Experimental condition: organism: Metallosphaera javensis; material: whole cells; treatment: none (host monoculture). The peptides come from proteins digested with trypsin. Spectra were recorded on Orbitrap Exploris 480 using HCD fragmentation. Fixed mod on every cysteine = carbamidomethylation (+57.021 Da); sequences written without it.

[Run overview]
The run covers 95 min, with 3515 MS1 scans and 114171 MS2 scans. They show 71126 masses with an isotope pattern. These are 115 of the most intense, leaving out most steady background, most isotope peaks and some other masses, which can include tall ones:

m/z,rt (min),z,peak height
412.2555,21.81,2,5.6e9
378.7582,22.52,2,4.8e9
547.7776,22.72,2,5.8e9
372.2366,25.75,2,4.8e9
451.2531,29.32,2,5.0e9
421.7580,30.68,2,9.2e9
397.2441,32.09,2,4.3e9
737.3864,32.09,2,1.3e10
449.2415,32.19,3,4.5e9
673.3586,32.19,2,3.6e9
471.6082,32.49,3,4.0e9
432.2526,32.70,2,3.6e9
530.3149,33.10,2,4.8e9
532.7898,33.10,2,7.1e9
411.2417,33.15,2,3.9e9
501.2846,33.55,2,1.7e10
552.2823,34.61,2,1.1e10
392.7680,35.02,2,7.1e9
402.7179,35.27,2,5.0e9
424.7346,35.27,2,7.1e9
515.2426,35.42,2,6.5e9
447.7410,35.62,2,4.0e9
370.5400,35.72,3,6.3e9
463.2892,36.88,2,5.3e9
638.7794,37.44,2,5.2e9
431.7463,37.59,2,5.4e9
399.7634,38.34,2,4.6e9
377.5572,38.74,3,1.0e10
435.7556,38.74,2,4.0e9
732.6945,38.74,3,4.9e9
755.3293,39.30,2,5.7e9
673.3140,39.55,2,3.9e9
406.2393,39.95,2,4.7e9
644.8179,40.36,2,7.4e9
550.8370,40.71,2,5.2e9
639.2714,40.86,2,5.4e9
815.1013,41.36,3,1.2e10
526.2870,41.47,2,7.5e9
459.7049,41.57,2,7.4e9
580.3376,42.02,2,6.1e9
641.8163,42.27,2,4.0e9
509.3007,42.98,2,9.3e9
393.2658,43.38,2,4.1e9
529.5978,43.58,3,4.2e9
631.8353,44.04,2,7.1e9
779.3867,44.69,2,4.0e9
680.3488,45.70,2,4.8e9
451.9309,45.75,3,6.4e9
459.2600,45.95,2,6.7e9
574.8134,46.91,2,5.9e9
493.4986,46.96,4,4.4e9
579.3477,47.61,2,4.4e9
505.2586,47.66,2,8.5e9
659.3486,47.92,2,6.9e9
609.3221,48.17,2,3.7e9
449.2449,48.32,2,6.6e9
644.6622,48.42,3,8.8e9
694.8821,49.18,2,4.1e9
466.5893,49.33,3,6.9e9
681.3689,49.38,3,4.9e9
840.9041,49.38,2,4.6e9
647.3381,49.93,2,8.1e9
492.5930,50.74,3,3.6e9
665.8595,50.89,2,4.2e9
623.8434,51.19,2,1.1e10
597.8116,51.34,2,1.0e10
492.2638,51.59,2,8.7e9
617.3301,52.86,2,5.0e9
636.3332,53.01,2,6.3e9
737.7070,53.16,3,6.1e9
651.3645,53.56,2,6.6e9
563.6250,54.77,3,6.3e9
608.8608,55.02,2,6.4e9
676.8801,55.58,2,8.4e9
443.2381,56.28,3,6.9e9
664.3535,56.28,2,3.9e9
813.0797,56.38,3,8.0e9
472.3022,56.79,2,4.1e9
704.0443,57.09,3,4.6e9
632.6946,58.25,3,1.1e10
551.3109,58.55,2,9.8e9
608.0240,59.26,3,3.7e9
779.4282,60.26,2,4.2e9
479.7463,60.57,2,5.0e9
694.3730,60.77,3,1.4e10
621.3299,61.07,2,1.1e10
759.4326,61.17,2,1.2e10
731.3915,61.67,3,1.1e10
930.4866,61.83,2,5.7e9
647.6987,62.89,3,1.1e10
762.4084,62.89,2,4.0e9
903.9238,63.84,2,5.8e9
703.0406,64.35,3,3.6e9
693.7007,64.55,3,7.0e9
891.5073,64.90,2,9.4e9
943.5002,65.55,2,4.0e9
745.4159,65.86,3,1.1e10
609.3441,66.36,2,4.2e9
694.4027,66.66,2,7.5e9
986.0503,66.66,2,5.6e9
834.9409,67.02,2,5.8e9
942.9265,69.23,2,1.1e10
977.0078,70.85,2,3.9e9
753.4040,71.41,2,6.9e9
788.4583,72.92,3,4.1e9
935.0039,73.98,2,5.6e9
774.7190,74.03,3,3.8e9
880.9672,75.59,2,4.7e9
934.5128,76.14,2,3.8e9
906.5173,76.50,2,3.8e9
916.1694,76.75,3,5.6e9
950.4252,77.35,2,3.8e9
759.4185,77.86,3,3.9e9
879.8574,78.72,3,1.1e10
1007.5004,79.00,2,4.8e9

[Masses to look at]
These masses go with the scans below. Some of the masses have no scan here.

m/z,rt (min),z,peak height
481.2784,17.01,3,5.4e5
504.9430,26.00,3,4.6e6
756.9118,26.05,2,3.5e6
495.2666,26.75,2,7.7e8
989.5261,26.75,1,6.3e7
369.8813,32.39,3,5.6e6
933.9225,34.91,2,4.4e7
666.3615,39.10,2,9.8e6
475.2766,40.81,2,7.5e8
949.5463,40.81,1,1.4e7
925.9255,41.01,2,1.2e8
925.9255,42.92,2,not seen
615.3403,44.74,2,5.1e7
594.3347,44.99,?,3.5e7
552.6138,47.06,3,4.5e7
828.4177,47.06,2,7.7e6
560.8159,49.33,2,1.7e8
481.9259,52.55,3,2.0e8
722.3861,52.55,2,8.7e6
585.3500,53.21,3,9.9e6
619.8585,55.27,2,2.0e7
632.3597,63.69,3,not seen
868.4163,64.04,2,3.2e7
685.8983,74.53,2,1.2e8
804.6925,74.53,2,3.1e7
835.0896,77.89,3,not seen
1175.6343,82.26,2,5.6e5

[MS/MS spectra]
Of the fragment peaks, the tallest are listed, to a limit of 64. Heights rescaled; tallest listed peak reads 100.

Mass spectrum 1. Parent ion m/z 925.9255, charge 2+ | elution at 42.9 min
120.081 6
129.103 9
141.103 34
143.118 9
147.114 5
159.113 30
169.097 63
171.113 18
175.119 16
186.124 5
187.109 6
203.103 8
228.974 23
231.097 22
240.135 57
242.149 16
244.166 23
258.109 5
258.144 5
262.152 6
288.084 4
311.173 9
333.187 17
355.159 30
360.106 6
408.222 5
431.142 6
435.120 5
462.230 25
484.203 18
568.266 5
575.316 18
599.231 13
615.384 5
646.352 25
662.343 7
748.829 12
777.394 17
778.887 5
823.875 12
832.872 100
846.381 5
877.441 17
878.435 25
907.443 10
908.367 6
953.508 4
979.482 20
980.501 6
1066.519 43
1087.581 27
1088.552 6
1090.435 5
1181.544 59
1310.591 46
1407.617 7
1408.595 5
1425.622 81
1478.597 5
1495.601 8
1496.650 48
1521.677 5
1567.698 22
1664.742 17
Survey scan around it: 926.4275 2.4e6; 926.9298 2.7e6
Assignment: SVPAADEDSTTMAIEASR
Est. probability: 0.99
Ions assigned: [(159.113, "a2+"), (169.097, "b2-H2O+"), (175.119, "y1+"), (187.109, "b2+"), (203.103, "int. TT"), (240.135, "int. PAA"), (258.109, "int. AAD"), (262.152, "y2+"), (333.187, "y3+"), (355.159, "int. PAAD"), (360.106, "int. DED"), (408.222, "b5-H2O+"), (431.142, "int. ADED"), (462.230, "y4+"), (484.203, "int. PAADE"), (575.316, "y5+"), (599.231, "int. PAADED"), (646.352, "y6+"), (748.829, "y14++"), (777.394, "y7+"), (823.875, "y16-H2O++"), (832.872, "y16++"), (878.435, "y8+"), (979.482, "y9+"), (1066.519, "y10+"), (1181.544, "y11+"), (1310.591, "y12+"), (1407.617, "y13-H2O+"), (1408.595, "y13-NH3+"), (1425.622, "y13+"), (1496.650, "y14+"), (1567.698, "y15+"), (1664.742, "y16+")]

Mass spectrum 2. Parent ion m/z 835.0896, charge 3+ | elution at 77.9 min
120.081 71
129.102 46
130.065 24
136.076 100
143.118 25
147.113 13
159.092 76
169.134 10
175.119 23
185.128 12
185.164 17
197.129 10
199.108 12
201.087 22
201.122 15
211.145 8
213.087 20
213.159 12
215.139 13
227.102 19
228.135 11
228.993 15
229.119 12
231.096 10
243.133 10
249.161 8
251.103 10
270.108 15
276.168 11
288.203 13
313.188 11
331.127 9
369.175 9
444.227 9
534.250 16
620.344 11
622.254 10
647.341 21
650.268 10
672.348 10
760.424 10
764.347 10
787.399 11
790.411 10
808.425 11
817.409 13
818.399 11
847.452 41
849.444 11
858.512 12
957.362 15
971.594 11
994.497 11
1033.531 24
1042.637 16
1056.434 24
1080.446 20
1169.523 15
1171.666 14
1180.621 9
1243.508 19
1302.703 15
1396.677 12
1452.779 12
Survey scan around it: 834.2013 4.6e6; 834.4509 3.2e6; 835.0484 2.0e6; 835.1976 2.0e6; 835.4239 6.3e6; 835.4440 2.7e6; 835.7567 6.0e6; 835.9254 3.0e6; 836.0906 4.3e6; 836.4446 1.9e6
Assignment: SYK[Methyl]QVSTWLTDFWSLLEETR
Est. probability: 0.85
Ions assigned: [(120.081, "imm(F)"), (136.076, "imm(Y)"), (159.092, "imm(W)"), (175.119, "y1+"), (197.129, "int. LT-H2O"), (201.122, "int. SL"), (213.087, "int. ET-H2O"), (215.139, "int. LT"), (228.135, "int. QV"), (231.096, "int. ET"), (243.133, "int. LE"), (251.103, "b2+"), (276.168, "y2+"), (534.250, "y4+"), (620.344, "b5+"), (647.341, "y5+"), (760.424, "y6+"), (790.411, "b7-H2O+"), (808.425, "b7+"), (847.452, "y7+"), (994.497, "b8+"), (1033.531, "y8+"), (1180.621, "y9+"), (1396.677, "y11+")]

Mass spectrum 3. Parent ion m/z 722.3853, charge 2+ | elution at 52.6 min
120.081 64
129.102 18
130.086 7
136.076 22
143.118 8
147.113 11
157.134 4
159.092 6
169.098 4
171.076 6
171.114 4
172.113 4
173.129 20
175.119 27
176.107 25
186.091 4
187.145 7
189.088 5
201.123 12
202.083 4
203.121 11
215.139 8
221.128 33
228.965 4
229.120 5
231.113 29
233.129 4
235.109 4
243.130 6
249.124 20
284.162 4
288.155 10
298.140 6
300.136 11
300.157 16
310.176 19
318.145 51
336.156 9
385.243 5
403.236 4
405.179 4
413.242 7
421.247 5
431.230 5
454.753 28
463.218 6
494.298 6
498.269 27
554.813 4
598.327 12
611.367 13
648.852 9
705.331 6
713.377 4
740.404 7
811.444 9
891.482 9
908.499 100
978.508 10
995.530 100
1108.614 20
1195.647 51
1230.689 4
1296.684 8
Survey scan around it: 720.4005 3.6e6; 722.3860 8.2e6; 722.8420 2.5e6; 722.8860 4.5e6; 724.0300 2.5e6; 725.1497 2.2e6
Assignment: FTSISPAEFFK[Methyl]R
Est. probability: 0.85
Ions assigned: [(120.081, "imm(F)"), (169.098, "int. PA"), (171.076, "int. TS-H2O"), (173.129, "int. SI-CO"), (175.119, "y1+"), (189.088, "int. TS"), (201.123, "int. SI"), (221.128, "a2+"), (231.113, "b2-H2O+"), (249.124, "b2+"), (288.155, "int. SIS"), (298.140, "int. PAE"), (318.145, "b3-H2O+"), (336.156, "b3+"), (431.230, "b4-H2O+"), (454.753, "y7++"), (498.269, "y8++"), (554.813, "y9++"), (598.327, "y10++"), (611.367, "y4+"), (648.852, "y11++"), (713.377, "precursor-H2O++"), (740.404, "y5+"), (811.444, "y6+"), (908.499, "y7+"), (978.508, "y8-NH3+"), (995.530, "y8+"), (1108.614, "y9+"), (1195.647, "y10+"), (1296.684, "y11+")]

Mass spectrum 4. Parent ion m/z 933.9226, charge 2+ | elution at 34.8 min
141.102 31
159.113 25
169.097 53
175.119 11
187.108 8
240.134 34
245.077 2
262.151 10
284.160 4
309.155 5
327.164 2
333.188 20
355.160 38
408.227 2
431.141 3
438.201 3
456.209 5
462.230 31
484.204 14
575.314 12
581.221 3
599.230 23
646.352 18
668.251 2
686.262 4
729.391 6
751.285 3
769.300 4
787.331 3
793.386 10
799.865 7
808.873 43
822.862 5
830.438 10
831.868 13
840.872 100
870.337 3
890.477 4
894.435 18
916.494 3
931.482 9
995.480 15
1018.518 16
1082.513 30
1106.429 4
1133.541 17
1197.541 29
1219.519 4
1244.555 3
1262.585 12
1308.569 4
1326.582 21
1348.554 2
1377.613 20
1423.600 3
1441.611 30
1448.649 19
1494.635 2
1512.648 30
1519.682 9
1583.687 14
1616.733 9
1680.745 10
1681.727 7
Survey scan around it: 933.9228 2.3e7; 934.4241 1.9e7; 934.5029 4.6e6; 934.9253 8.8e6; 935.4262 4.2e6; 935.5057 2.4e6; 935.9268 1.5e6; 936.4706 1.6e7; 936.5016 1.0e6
Relative to scan 1, the neutral mass is about 15.99 Da heavier. Recurring here: that scan's b2+, y1+, y2+, y3+, y4+, y5+ and y6+. Moved by the same mass: that scan's y7+ to 793.386, y8+ to 894.435, y9+ to 995.480, y10+ to 1082.513, y11+ to 1197.541.
Assignment: SVPAADEDSTTM[Oxidation]AIEASR
Est. probability: 0.99
Ions assigned: [(159.113, "a2+"), (169.097, "b2-H2O+"), (175.119, "y1+"), (187.108, "b2+"), (240.134, "int. PAA"), (245.077, "int. DE"), (262.151, "y2+"), (284.160, "b3+"), (333.188, "y3+"), (355.160, "int. PAAD"), (408.227, "b5-H2O+"), (431.141, "int. ADED"), (462.230, "y4+"), (484.204, "int. PAADE"), (575.314, "y5+"), (599.230, "int. PAADED"), (646.352, "y6+"), (729.391, "y7-CH4SO+"), (793.386, "y7+"), (808.873, "y16-CH4SO++"), (830.438, "y8-CH4SO+"), (831.868, "y16-H2O++"), (840.872, "y16++"), (894.435, "y8+"), (931.482, "y9-CH4SO+"), (995.480, "y9+"), (1018.518, "y10-CH4SO+"), (1082.513, "y10+"), (1133.541, "y11-CH4SO+"), (1197.541, "y11+"), (1262.585, "y12-CH4SO+"), (1308.569, "y12-H2O+"), (1326.582, "y12+"), (1377.613, "y13-CH4SO+"), (1423.600, "y13-H2O+"), (1441.611, "y13+"), (1448.649, "y14-CH4SO+"), (1494.635, "y14-H2O+"), (1512.648, "y14+"), (1519.682, "y15-CH4SO+"), (1583.687, "y15+"), (1616.733, "y16-CH4SO+"), (1680.745, "y16+")]

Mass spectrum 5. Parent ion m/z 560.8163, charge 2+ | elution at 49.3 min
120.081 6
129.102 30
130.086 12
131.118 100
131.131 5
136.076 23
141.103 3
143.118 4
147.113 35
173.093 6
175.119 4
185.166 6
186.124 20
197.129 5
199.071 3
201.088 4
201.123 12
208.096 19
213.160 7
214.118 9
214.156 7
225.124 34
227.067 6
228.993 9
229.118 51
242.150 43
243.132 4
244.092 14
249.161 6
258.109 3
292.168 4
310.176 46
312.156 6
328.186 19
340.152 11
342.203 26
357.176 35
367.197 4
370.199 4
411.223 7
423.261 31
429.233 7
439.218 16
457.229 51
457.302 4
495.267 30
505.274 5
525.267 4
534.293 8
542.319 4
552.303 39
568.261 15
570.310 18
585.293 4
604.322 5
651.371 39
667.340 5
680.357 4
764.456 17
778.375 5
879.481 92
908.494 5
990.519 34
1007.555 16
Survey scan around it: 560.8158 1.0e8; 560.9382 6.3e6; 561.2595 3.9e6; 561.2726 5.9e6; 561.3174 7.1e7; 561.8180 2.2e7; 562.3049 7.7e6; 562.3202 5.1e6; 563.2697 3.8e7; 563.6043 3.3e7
Assignment: LQDIVELYK
Est. probability: 0.99
Ions assigned: [(129.102, "y1-H2O+"), (130.086, "y1-NH3+"), (136.076, "imm(Y)"), (147.113, "y1+"), (185.166, "int. IV-CO"), (201.123, "int. DI-CO"), (213.160, "int. IV"), (214.156, "a2+"), (225.124, "b2-NH3+"), (229.118, "int. DI"), (242.150, "b2+"), (243.132, "int. EL"), (244.092, "int. QD"), (310.176, "y2+"), (328.186, "int. DIV"), (340.152, "b3-NH3+"), (342.203, "int. IVE"), (357.176, "b3+"), (423.261, "y3+"), (457.229, "int. DIVE"), (495.267, "y8-H2O++"), (534.293, "y4-H2O+"), (552.303, "y4+"), (651.371, "y5+"), (680.357, "b6-H2O+"), (764.456, "y6+"), (879.481, "y7+"), (990.519, "y8-NH3+")]

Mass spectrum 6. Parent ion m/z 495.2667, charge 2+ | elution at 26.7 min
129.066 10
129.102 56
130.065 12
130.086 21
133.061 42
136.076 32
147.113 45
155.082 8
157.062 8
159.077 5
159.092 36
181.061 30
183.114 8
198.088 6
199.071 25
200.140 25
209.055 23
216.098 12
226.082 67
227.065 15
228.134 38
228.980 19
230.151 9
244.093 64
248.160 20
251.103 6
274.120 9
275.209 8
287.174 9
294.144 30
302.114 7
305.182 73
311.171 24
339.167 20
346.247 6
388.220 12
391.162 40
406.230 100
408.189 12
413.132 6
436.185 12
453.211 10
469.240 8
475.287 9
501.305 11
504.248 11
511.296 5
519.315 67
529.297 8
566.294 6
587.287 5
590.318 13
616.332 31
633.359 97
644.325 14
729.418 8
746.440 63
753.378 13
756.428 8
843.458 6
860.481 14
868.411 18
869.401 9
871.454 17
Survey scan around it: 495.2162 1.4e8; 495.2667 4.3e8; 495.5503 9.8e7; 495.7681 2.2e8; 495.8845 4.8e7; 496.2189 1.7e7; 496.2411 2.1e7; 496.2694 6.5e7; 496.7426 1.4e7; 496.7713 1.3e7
Assignment: ENLNLTGTK
Est. probability: 0.99
Ions assigned: [(129.102, "y1-H2O+"), (130.086, "y1-NH3+"), (147.113, "y1+"), (159.077, "int. TG"), (200.140, "int. NL-CO"), (216.098, "a2+"), (226.082, "b2-H2O+"), (227.065, "b2-NH3+"), (228.134, "int. NL"), (230.151, "y2-H2O+"), (244.093, "b2+"), (248.160, "y2+"), (287.174, "y3-H2O+"), (305.182, "y3+"), (339.167, "b3-H2O+"), (388.220, "y4-H2O+"), (406.230, "y4+"), (453.211, "b4-H2O+"), (501.305, "y5-H2O+"), (519.315, "y5+"), (566.294, "b5-H2O+"), (616.332, "y6-NH3+"), (633.359, "y6+"), (729.418, "y7-NH3+"), (746.440, "y7+"), (843.458, "y8-NH3+"), (860.481, "y8+")]

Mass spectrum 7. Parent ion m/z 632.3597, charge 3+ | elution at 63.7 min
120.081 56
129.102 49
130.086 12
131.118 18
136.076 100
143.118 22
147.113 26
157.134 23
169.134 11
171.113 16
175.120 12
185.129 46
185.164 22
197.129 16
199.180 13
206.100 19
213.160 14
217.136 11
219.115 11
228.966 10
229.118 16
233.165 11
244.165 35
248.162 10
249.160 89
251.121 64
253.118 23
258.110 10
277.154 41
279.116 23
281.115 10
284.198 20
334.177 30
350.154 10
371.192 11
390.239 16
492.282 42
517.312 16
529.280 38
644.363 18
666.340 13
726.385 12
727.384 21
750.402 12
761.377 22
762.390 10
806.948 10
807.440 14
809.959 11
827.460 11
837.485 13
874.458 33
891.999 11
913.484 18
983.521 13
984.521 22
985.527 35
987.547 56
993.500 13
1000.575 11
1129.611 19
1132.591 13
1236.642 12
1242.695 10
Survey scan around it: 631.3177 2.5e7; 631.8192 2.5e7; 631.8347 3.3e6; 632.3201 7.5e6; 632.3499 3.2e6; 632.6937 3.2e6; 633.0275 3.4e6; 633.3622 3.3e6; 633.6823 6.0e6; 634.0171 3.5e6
Assignment: IYGIIVDKEVVHPGMPK
Est. probability: 0.90
Ions assigned: [(129.102, "y1-H2O+"), (130.086, "y1-NH3+"), (136.076, "imm(Y)"), (147.113, "y1+"), (244.165, "y2+"), (249.160, "a2+"), (277.154, "b2+"), (284.198, "int. GII"), (334.177, "b3+"), (529.280, "y5+"), (666.340, "y6+"), (809.959, "y15++"), (1236.642, "y11+")]

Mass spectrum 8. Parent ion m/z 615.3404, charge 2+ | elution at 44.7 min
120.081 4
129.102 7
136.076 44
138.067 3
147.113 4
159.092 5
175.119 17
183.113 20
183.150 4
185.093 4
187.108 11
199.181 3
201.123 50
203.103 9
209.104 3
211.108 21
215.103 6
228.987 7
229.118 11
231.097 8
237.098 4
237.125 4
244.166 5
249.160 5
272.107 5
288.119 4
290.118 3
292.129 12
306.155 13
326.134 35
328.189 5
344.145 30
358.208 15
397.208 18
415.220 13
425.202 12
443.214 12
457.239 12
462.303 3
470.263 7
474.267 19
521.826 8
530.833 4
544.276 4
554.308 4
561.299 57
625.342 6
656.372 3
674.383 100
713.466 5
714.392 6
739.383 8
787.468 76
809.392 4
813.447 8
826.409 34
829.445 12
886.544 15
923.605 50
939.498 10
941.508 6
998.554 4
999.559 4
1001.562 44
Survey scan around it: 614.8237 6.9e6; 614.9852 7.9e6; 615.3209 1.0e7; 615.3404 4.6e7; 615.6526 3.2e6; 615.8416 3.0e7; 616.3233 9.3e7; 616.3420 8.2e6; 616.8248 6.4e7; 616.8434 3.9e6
Assignment: not identified

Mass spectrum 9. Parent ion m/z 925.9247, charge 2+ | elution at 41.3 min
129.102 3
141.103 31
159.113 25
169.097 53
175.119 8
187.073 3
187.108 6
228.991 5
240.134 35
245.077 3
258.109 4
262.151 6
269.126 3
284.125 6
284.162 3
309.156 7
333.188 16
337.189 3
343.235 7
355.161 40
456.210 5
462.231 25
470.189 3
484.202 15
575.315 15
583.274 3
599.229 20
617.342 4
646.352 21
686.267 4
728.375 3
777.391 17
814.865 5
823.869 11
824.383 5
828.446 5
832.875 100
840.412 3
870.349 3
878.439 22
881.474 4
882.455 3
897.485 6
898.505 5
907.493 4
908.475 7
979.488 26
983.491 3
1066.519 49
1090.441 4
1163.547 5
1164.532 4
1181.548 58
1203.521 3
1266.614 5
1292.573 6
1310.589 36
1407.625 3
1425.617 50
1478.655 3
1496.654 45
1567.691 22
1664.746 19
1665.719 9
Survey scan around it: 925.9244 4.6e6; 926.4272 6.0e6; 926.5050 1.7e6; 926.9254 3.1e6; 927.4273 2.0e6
Same precursor as scan 1, but 2 min earlier. Shared peaks include that scan's y10+, y11+, y12+, y13+, y14+, y15+, y16+ and y16++.
Assignment: SVPAADEDSTTMAIEASR
Est. probability: 0.99
Ions assigned: [(159.113, "a2+"), (169.097, "b2-H2O+"), (175.119, "y1+"), (187.073, "int. AD"), (187.108, "b2+"), (240.134, "int. PAA"), (245.077, "int. DE"), (258.109, "int. AAD"), (262.151, "y2+"), (284.162, "b3+"), (333.188, "y3+"), (337.189, "b4-H2O+"), (355.161, "int. PAAD"), (462.231, "y4+"), (484.202, "int. PAADE"), (575.315, "y5+"), (599.229, "int. PAADED"), (646.352, "y6+"), (777.391, "y7+"), (823.869, "y16-H2O++"), (832.875, "y16++"), (878.439, "y8+"), (979.488, "y9+"), (1066.519, "y10+"), (1163.547, "y11-H2O+"), (1181.548, "y11+"), (1292.573, "y12-H2O+"), (1310.589, "y12+"), (1425.617, "y13+"), (1478.655, "y14-H2O+"), (1496.654, "y14+"), (1567.691, "y15+"), (1664.746, "y16+")]

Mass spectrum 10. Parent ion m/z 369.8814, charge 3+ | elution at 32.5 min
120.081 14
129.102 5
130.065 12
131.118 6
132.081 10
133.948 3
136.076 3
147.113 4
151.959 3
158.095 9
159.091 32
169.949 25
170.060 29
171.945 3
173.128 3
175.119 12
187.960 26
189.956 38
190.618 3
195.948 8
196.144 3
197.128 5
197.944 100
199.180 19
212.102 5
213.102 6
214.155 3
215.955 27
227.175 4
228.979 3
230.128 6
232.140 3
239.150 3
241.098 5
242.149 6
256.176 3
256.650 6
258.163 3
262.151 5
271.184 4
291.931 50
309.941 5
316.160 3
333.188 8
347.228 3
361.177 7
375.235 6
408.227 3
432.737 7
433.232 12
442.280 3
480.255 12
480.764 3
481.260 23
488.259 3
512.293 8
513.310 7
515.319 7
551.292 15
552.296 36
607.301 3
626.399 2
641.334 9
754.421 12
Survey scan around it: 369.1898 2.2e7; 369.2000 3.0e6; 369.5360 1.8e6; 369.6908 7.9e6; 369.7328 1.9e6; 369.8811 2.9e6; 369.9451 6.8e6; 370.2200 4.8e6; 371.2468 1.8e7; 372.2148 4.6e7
Assignment: unassigned

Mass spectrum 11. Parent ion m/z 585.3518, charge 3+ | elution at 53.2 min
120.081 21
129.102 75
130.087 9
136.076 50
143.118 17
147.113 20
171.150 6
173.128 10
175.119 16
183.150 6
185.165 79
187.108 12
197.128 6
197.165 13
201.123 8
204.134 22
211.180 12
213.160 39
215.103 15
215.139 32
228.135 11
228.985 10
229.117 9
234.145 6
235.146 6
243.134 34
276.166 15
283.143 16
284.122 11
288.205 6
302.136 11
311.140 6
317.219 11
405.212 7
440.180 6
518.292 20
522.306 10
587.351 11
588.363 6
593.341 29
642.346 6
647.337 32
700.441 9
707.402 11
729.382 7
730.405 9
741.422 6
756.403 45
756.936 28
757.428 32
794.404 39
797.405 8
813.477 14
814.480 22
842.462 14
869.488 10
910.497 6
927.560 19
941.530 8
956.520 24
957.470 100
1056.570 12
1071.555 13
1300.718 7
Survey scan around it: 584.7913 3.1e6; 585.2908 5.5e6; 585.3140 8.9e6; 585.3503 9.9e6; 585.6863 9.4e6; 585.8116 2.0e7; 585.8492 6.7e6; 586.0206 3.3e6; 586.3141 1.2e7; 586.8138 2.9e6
Assignment: KIVIDE[Methyl]VAK[Methyl]GLNEIGK
Est. probability: 0.20
Alternatives: KIVID[Methyl]EVAK[Methyl]GLNEIGK (prob. 0.10)
Localization is not certain.
Ions assigned for the leading candidate: [(129.102, "y1-H2O+"), (130.087, "y1-NH3+"), (147.113, "y1+"), (187.108, "y2-NH3+"), (204.134, "y2+"), (317.219, "y3+"), (593.341, "y11++"), (642.346, "y12-NH3++"), (707.402, "y13++"), (730.405, "y7+"), (756.936, "y14++"), (813.477, "y15++"), (1300.718, "y12+")]

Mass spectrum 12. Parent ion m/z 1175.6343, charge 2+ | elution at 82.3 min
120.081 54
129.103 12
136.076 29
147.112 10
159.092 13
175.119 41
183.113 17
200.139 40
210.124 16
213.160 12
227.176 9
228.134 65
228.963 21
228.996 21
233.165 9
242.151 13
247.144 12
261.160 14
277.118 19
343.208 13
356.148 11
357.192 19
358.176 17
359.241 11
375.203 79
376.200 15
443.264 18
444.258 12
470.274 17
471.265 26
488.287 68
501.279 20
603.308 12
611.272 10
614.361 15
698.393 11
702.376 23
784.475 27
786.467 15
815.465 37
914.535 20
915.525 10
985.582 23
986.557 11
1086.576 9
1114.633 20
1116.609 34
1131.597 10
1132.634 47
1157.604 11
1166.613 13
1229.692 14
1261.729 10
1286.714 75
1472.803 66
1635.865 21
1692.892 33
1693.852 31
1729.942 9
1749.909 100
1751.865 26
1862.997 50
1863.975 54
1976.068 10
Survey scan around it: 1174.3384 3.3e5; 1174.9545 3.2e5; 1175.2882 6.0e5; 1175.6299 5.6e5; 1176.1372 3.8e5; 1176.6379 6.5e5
Assignment: no peptide assigned

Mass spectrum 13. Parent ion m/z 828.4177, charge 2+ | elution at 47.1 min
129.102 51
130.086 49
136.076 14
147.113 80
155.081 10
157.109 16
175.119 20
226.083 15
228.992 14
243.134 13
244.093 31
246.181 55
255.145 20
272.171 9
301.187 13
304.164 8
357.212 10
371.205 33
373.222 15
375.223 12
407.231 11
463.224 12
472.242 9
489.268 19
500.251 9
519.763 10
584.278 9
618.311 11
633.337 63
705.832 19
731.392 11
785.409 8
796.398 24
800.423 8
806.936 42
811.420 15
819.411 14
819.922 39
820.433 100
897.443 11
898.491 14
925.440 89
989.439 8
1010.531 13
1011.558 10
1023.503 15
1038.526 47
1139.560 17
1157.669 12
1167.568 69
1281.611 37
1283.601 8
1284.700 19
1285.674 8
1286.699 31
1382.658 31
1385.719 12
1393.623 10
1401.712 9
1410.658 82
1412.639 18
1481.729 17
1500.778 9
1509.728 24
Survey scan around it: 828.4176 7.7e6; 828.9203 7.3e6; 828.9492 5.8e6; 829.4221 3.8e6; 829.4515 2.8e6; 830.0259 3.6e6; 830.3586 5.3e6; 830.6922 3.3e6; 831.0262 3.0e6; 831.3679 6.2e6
Assignment: RFTIDYELENEVK
Est. probability: 0.99
Ions assigned: [(129.102, "y1-H2O+"), (130.086, "y1-NH3+"), (136.076, "imm(Y)"), (147.113, "y1+"), (226.083, "int. EN-H2O"), (243.134, "int. EL"), (244.093, "int. EN"), (246.181, "y2+"), (357.212, "y3-H2O+"), (375.223, "y3+"), (463.224, "b7++"), (472.242, "y4-NH3+"), (489.268, "y4+"), (519.763, "b8++"), (618.311, "y5+"), (633.337, "b5+"), (705.832, "b11++"), (731.392, "y6+"), (796.398, "b6+"), (819.411, "precursor-H2O++"), (897.443, "a7+"), (925.440, "b7+"), (1010.531, "a8+"), (1023.503, "y8+"), (1038.526, "b8+"), (1167.568, "b9+"), (1281.611, "b10+"), (1382.658, "a11+"), (1393.623, "b11-NH3+"), (1410.658, "b11+"), (1481.729, "y12-H2O+"), (1509.728, "b12+")]

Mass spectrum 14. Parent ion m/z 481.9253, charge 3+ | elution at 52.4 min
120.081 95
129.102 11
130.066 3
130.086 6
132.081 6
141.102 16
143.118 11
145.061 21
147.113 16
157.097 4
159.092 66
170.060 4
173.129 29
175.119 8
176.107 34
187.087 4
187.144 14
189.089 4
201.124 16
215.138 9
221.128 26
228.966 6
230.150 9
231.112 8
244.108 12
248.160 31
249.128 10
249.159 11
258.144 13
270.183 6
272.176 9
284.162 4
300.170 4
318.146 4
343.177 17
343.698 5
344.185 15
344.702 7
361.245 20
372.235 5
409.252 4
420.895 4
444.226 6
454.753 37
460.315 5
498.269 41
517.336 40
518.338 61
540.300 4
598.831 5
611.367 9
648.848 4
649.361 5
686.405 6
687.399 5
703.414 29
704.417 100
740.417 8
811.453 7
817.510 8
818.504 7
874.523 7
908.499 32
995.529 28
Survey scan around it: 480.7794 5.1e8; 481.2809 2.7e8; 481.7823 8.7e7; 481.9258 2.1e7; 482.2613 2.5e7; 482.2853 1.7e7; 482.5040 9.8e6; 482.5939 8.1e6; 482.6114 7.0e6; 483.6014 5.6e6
Same neutral mass as scan 3, in a different charge state and at about the same time. Shared peaks include that scan's y4+, y5+, y6+, y7+, y7++, y8+, y8++ and y11++.
Assignment: FTSISPAEFFK[Methyl]R
Est. probability: 0.85
Ions assigned: [(120.081, "imm(F)"), (175.119, "y1+"), (221.128, "a2+"), (231.112, "b2-H2O+"), (249.128, "b2+"), (318.146, "b3-H2O+"), (454.753, "y7++"), (498.269, "y8++"), (611.367, "y4+"), (648.848, "y11++"), (740.417, "y5+"), (811.453, "y6+"), (908.499, "y7+"), (995.529, "y8+")]

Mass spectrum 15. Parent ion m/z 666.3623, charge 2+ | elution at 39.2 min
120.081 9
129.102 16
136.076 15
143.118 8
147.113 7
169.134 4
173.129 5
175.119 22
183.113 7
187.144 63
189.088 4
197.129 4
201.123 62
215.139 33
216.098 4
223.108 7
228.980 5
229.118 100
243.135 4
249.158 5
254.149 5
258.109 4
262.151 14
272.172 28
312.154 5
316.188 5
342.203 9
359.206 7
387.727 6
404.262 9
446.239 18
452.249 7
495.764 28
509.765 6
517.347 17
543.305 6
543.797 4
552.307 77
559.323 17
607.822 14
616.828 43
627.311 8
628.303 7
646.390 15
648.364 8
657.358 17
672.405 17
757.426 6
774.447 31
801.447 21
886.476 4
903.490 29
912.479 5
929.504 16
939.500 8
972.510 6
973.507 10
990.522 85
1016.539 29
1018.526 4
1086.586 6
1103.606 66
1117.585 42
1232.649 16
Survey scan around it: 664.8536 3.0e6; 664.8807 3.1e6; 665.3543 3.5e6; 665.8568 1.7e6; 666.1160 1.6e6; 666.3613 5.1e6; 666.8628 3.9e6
Assignment: LSEIENEIK[Methyl]SR
Est. probability: 0.40
Ions assigned: [(173.129, "a2+"), (175.119, "y1+"), (183.113, "b2-H2O+"), (201.123, "b2+"), (262.151, "y2+"), (312.154, "b3-H2O+"), (404.262, "y3+"), (517.347, "y4+"), (646.390, "y5+"), (657.358, "precursor-H2O++")]

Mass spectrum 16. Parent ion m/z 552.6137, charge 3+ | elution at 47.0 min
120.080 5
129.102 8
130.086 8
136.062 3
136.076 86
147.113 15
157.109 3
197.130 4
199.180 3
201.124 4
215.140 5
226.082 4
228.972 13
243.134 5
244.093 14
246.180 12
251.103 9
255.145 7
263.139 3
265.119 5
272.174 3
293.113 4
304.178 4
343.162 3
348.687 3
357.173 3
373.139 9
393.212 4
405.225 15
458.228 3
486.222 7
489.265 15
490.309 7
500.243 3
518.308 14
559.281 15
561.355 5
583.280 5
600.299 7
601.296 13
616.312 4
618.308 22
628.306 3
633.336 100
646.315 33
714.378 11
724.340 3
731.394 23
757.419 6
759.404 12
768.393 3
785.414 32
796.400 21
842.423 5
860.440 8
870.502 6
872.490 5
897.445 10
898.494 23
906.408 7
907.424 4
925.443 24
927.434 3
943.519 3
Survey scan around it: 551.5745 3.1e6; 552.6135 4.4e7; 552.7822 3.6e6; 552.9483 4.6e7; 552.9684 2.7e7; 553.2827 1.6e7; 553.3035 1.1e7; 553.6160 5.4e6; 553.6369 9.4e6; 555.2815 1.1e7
Same neutral mass as scan 13, in a different charge state and at about the same time. The peaks in common include that scan's b5+, b6+, b7+, y1+, y2+, y4+, y5+ and y6+.
Assignment: RFTIDYELENEVK
Est. probability: 0.99
Ions assigned: [(120.080, "imm(F)"), (129.102, "y1-H2O+"), (130.086, "y1-NH3+"), (136.076, "imm(Y)"), (147.113, "y1+"), (197.130, "int. TI-H2O"), (215.140, "int. TI"), (226.082, "int. EN-H2O"), (243.134, "int. EL"), (244.093, "int. EN"), (246.180, "y2+"), (265.119, "int. YE-CO"), (293.113, "int. YE"), (304.178, "b2+"), (343.162, "int. NEV"), (405.225, "b3+"), (486.222, "int. ELEN"), (489.265, "y4+"), (518.308, "b4+"), (600.299, "y5-H2O+"), (616.312, "b5-NH3+"), (618.308, "y5+"), (633.336, "b5+"), (731.394, "y6+"), (796.400, "b6+"), (842.423, "y7-H2O+"), (860.440, "y7+"), (897.445, "a7+"), (907.424, "b7-H2O+"), (925.443, "b7+")]

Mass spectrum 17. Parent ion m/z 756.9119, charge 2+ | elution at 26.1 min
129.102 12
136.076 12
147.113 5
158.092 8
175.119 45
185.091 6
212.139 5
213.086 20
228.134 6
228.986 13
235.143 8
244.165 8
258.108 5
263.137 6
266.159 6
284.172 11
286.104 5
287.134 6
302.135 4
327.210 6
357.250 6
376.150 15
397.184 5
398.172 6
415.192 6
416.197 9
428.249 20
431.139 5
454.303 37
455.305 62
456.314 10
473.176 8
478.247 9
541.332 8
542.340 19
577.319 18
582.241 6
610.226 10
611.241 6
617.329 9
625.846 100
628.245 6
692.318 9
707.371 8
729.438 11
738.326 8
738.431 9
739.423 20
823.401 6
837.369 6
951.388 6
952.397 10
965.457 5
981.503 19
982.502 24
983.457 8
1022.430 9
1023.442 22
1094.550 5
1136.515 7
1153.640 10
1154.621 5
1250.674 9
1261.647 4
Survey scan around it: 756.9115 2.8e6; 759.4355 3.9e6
Assignment: VYPPNLK[Methyl]TENAPR
Est. probability: 0.25
Alternatives: VYPPNLKTE[Methyl]NAPR (prob. 0.10)
Localization is not certain.
Ions assigned for the leading candidate: [(136.076, "imm(Y)"), (158.092, "y1-NH3+"), (175.119, "y1+"), (235.143, "a2+"), (263.137, "b2+"), (357.250, "int. LK[Methyl]T"), (577.319, "y10++"), (617.329, "y11-NH3++"), (625.846, "y11++"), (707.371, "y12++"), (1153.640, "y10+"), (1250.674, "y11+")]

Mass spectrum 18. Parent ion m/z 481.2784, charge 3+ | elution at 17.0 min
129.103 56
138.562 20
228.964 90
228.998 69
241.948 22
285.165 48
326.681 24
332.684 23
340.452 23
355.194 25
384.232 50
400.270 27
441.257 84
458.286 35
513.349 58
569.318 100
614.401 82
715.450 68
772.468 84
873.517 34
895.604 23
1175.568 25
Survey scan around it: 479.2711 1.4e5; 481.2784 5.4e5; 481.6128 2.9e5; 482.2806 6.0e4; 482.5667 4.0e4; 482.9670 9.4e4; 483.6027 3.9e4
Assignment: RQVGQTGTTIRPK
Est. probability: 0.99
Ions assigned: [(129.103, "y1-H2O+"), (285.165, "b2+"), (326.681, "b6-H2O++"), (355.194, "b7-H2O++"), (384.232, "b3+"), (400.270, "y3+"), (441.257, "b4+"), (513.349, "y4+"), (569.318, "b5+"), (614.401, "y5+"), (715.450, "y6+"), (772.468, "y7+"), (873.517, "y8+")]

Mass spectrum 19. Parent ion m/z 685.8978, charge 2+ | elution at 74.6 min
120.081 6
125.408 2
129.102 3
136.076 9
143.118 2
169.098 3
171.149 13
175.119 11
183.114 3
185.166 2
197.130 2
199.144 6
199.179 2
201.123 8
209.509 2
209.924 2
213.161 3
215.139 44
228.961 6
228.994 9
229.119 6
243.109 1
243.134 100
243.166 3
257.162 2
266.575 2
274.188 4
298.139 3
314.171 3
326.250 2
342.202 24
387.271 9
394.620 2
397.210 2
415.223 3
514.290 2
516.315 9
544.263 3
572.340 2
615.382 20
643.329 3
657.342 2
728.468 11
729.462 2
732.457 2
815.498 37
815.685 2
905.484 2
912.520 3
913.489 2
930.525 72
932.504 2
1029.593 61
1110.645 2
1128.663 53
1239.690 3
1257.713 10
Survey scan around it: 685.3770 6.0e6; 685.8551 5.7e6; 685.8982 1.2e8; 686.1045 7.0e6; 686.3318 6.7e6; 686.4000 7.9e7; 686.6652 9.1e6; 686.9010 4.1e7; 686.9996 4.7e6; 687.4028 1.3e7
Assignment: LEVVDSLVELVR
Est. probability: 0.99
Ions assigned: [(171.149, "int. VV-CO"), (175.119, "y1+"), (183.114, "int. SL-H2O"), (185.166, "int. LV-CO"), (199.144, "int. VV"), (201.123, "int. SL"), (213.161, "int. LV"), (215.139, "a2+"), (229.119, "int. EV"), (243.134, "b2+"), (257.162, "y2-NH3+"), (274.188, "y2+"), (314.171, "int. VVD"), (342.202, "b3+"), (387.271, "y3+"), (516.315, "y4+"), (615.382, "y5+"), (643.329, "b6+"), (728.468, "y6+"), (815.498, "y7+"), (912.520, "y8-H2O+"), (930.525, "y8+"), (1029.593, "y9+"), (1110.645, "y10-H2O+"), (1128.663, "y10+"), (1239.690, "y11-H2O+"), (1257.713, "y11+")]

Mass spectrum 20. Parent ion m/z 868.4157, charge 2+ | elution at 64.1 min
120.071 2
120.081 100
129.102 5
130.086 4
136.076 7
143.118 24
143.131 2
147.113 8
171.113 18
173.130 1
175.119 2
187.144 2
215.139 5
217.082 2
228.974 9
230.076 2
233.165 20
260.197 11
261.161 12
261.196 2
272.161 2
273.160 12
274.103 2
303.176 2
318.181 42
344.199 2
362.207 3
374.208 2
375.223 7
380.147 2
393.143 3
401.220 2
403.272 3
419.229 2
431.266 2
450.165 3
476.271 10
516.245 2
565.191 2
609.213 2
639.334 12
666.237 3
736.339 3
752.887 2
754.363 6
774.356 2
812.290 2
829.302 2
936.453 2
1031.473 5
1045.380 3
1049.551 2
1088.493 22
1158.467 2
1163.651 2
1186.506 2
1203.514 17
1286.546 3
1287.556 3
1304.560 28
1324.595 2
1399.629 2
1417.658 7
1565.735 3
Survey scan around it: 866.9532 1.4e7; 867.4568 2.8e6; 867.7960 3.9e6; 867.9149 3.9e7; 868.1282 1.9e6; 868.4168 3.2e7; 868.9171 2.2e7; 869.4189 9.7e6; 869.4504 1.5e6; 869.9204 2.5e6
Assignment: GIFLTDGYNDYTDLK isolated at M+1
Est. probability: 0.99
Ions assigned: [(120.081, "imm(F)"), (129.102, "y1-H2O+"), (130.086, "y1-NH3+"), (136.076, "imm(Y)"), (143.118, "a2+"), (147.113, "y1+"), (171.113, "b2+"), (187.144, "int. LT-CO"), (215.139, "int. LT"), (217.082, "int. TD"), (230.076, "int. ND"), (233.165, "int. IF-CO"), (260.197, "y2+"), (261.161, "int. IF"), (274.103, "int. TDG"), (318.181, "b3+"), (344.199, "int. FLT-H2O"), (362.207, "int. FLT"), (375.223, "y3+"), (380.147, "int. DYT"), (393.143, "int. YND"), (403.272, "a4+"), (431.266, "b4+"), (450.165, "int. DGYN"), (476.271, "y4+"), (639.334, "y5+"), (754.363, "y6+"), (774.356, "y13-NH3++"), (1031.473, "y8+"), (1088.493, "y9+"), (1203.514, "y10+"), (1286.546, "y11-H2O+"), (1287.556, "y11-H2O+ isotope"), (1304.560, "y11+"), (1399.629, "y12-H2O+"), (1417.658, "y12+")]

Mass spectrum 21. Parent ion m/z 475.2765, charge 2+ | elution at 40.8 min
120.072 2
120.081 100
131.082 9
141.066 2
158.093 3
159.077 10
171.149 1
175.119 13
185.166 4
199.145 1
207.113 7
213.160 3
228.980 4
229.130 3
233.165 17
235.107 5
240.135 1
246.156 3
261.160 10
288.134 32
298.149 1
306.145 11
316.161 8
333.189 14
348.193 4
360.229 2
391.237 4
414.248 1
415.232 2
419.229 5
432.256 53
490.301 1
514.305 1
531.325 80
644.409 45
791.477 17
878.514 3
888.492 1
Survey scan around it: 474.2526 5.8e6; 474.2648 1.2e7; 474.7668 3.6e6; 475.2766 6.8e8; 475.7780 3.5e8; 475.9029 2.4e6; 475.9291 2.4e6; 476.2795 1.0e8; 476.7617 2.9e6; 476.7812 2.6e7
Assignment: ASFLVVSAR
Est. probability: 0.99
Ions assigned: [(120.081, "imm(F)"), (131.082, "a2+"), (141.066, "b2-H2O+"), (158.093, "y1-NH3+"), (159.077, "b2+"), (171.149, "int. VV-CO"), (175.119, "y1+"), (185.166, "int. LV-CO"), (199.145, "int. VV"), (207.113, "int. SF-CO"), (213.160, "int. LV"), (229.130, "y2-NH3+"), (233.165, "int. FL-CO"), (235.107, "int. SF"), (246.156, "y2+"), (261.160, "int. FL"), (288.134, "b3-H2O+"), (306.145, "b3+"), (316.161, "y3-NH3+"), (333.189, "y3+"), (348.193, "int. SFL"), (360.229, "int. FLV"), (391.237, "a4+"), (414.248, "y4-H2O+"), (415.232, "y4-NH3+"), (419.229, "b4+"), (432.256, "y4+"), (531.325, "y5+"), (644.409, "y6+"), (791.477, "y7+"), (878.514, "y8+")]

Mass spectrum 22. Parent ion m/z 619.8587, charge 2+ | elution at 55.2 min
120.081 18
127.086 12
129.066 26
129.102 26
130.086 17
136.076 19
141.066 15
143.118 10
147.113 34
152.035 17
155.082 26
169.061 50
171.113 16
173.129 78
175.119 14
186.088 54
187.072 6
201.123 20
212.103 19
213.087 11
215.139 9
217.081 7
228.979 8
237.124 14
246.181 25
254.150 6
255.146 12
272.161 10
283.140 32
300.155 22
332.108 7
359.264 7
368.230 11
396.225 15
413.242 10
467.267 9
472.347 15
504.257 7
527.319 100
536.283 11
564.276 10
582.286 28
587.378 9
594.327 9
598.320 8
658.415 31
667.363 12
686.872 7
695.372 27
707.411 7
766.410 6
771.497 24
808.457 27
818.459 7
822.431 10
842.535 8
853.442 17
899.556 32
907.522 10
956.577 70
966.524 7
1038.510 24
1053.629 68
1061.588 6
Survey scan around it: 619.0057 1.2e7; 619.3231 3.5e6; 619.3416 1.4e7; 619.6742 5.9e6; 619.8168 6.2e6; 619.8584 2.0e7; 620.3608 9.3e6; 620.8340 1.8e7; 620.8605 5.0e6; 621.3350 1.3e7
Assignment: GQPGGALADLIVK
Est. probability: 0.99
Ions assigned: [(127.086, "int. PG-CO"), (129.066, "int. GA"), (129.102, "y1-H2O+"), (130.086, "y1-NH3+"), (147.113, "y1+"), (155.082, "int. PG"), (169.061, "b2-NH3+"), (186.088, "b2+"), (187.072, "int. AD"), (212.103, "int. PGG"), (246.181, "y2+"), (255.146, "a3+"), (283.140, "b3+"), (300.155, "int. LAD"), (359.264, "y3+"), (396.225, "int. PGGAL"), (413.242, "int. LADL"), (472.347, "y4+"), (527.319, "y11++"), (564.276, "b7-NH3+"), (587.378, "y5+"), (658.415, "y6+"), (771.497, "y7+"), (842.535, "y8+"), (899.556, "y9+"), (956.577, "y10+"), (1053.629, "y11+")]

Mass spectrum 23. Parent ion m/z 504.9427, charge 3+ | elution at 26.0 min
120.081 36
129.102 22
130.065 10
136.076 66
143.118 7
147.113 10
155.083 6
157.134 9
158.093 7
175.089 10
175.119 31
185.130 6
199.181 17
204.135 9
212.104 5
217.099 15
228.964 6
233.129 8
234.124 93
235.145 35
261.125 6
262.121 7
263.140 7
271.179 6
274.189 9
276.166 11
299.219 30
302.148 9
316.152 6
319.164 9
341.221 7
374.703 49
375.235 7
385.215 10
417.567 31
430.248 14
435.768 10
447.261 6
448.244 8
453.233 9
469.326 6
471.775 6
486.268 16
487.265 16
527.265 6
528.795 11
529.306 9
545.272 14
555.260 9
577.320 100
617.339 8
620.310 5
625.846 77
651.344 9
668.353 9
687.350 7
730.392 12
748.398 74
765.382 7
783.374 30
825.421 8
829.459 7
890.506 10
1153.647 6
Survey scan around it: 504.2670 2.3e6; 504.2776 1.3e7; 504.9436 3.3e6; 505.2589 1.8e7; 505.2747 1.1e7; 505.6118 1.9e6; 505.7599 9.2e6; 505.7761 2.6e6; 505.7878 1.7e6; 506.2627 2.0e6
Assignment: VYPPNLK[Methyl]TENAPR
Est. probability: 0.85
Ions assigned: [(136.076, "imm(Y)"), (158.093, "y1-NH3+"), (175.119, "y1+"), (235.145, "a2+"), (263.140, "b2+"), (385.215, "y10+++"), (417.567, "y11+++"), (471.775, "y8++"), (528.795, "b9++"), (577.320, "y10++"), (617.339, "y11-NH3++"), (625.846, "y11++"), (687.350, "y6+"), (829.459, "y7+"), (1153.647, "y10+")]

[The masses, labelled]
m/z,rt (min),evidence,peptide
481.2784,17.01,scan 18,RQVGQTGTTIRPK
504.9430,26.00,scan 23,VYPPNLK[Methyl]TENAPR
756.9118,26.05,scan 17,VYPPNLK[Methyl]TENAPR (only a guess)
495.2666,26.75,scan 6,ENLNLTGTK
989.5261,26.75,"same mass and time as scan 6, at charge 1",ENLNLTGTK
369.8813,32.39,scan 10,not assigned
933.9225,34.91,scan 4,SVPAADEDSTTM[Oxidation]AIEASR
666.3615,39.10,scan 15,LSEIENEIK[Methyl]SR (only a guess)
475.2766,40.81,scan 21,ASFLVVSAR
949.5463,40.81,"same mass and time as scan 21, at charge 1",ASFLVVSAR
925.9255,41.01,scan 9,SVPAADEDSTTMAIEASR
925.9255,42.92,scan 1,SVPAADEDSTTMAIEASR
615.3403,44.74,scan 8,not assigned
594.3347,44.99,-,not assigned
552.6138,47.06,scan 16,RFTIDYELENEVK
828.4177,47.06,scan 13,RFTIDYELENEVK
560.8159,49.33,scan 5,LQDIVELYK
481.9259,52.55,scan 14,FTSISPAEFFK[Methyl]R
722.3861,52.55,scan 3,FTSISPAEFFK[Methyl]R
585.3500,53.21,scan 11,KIVIDE[Methyl]VAK[Methyl]GLNEIGK (only a guess)
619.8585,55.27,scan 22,GQPGGALADLIVK
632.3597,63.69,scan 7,IYGIIVDKEVVHPGMPK
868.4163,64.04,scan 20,GIFLTDGYNDYTDLK isolated at M+1
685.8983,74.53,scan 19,LEVVDSLVELVR
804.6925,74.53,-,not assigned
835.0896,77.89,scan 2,SYK[Methyl]QVSTWLTDFWSLLEETR
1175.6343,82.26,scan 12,not assigned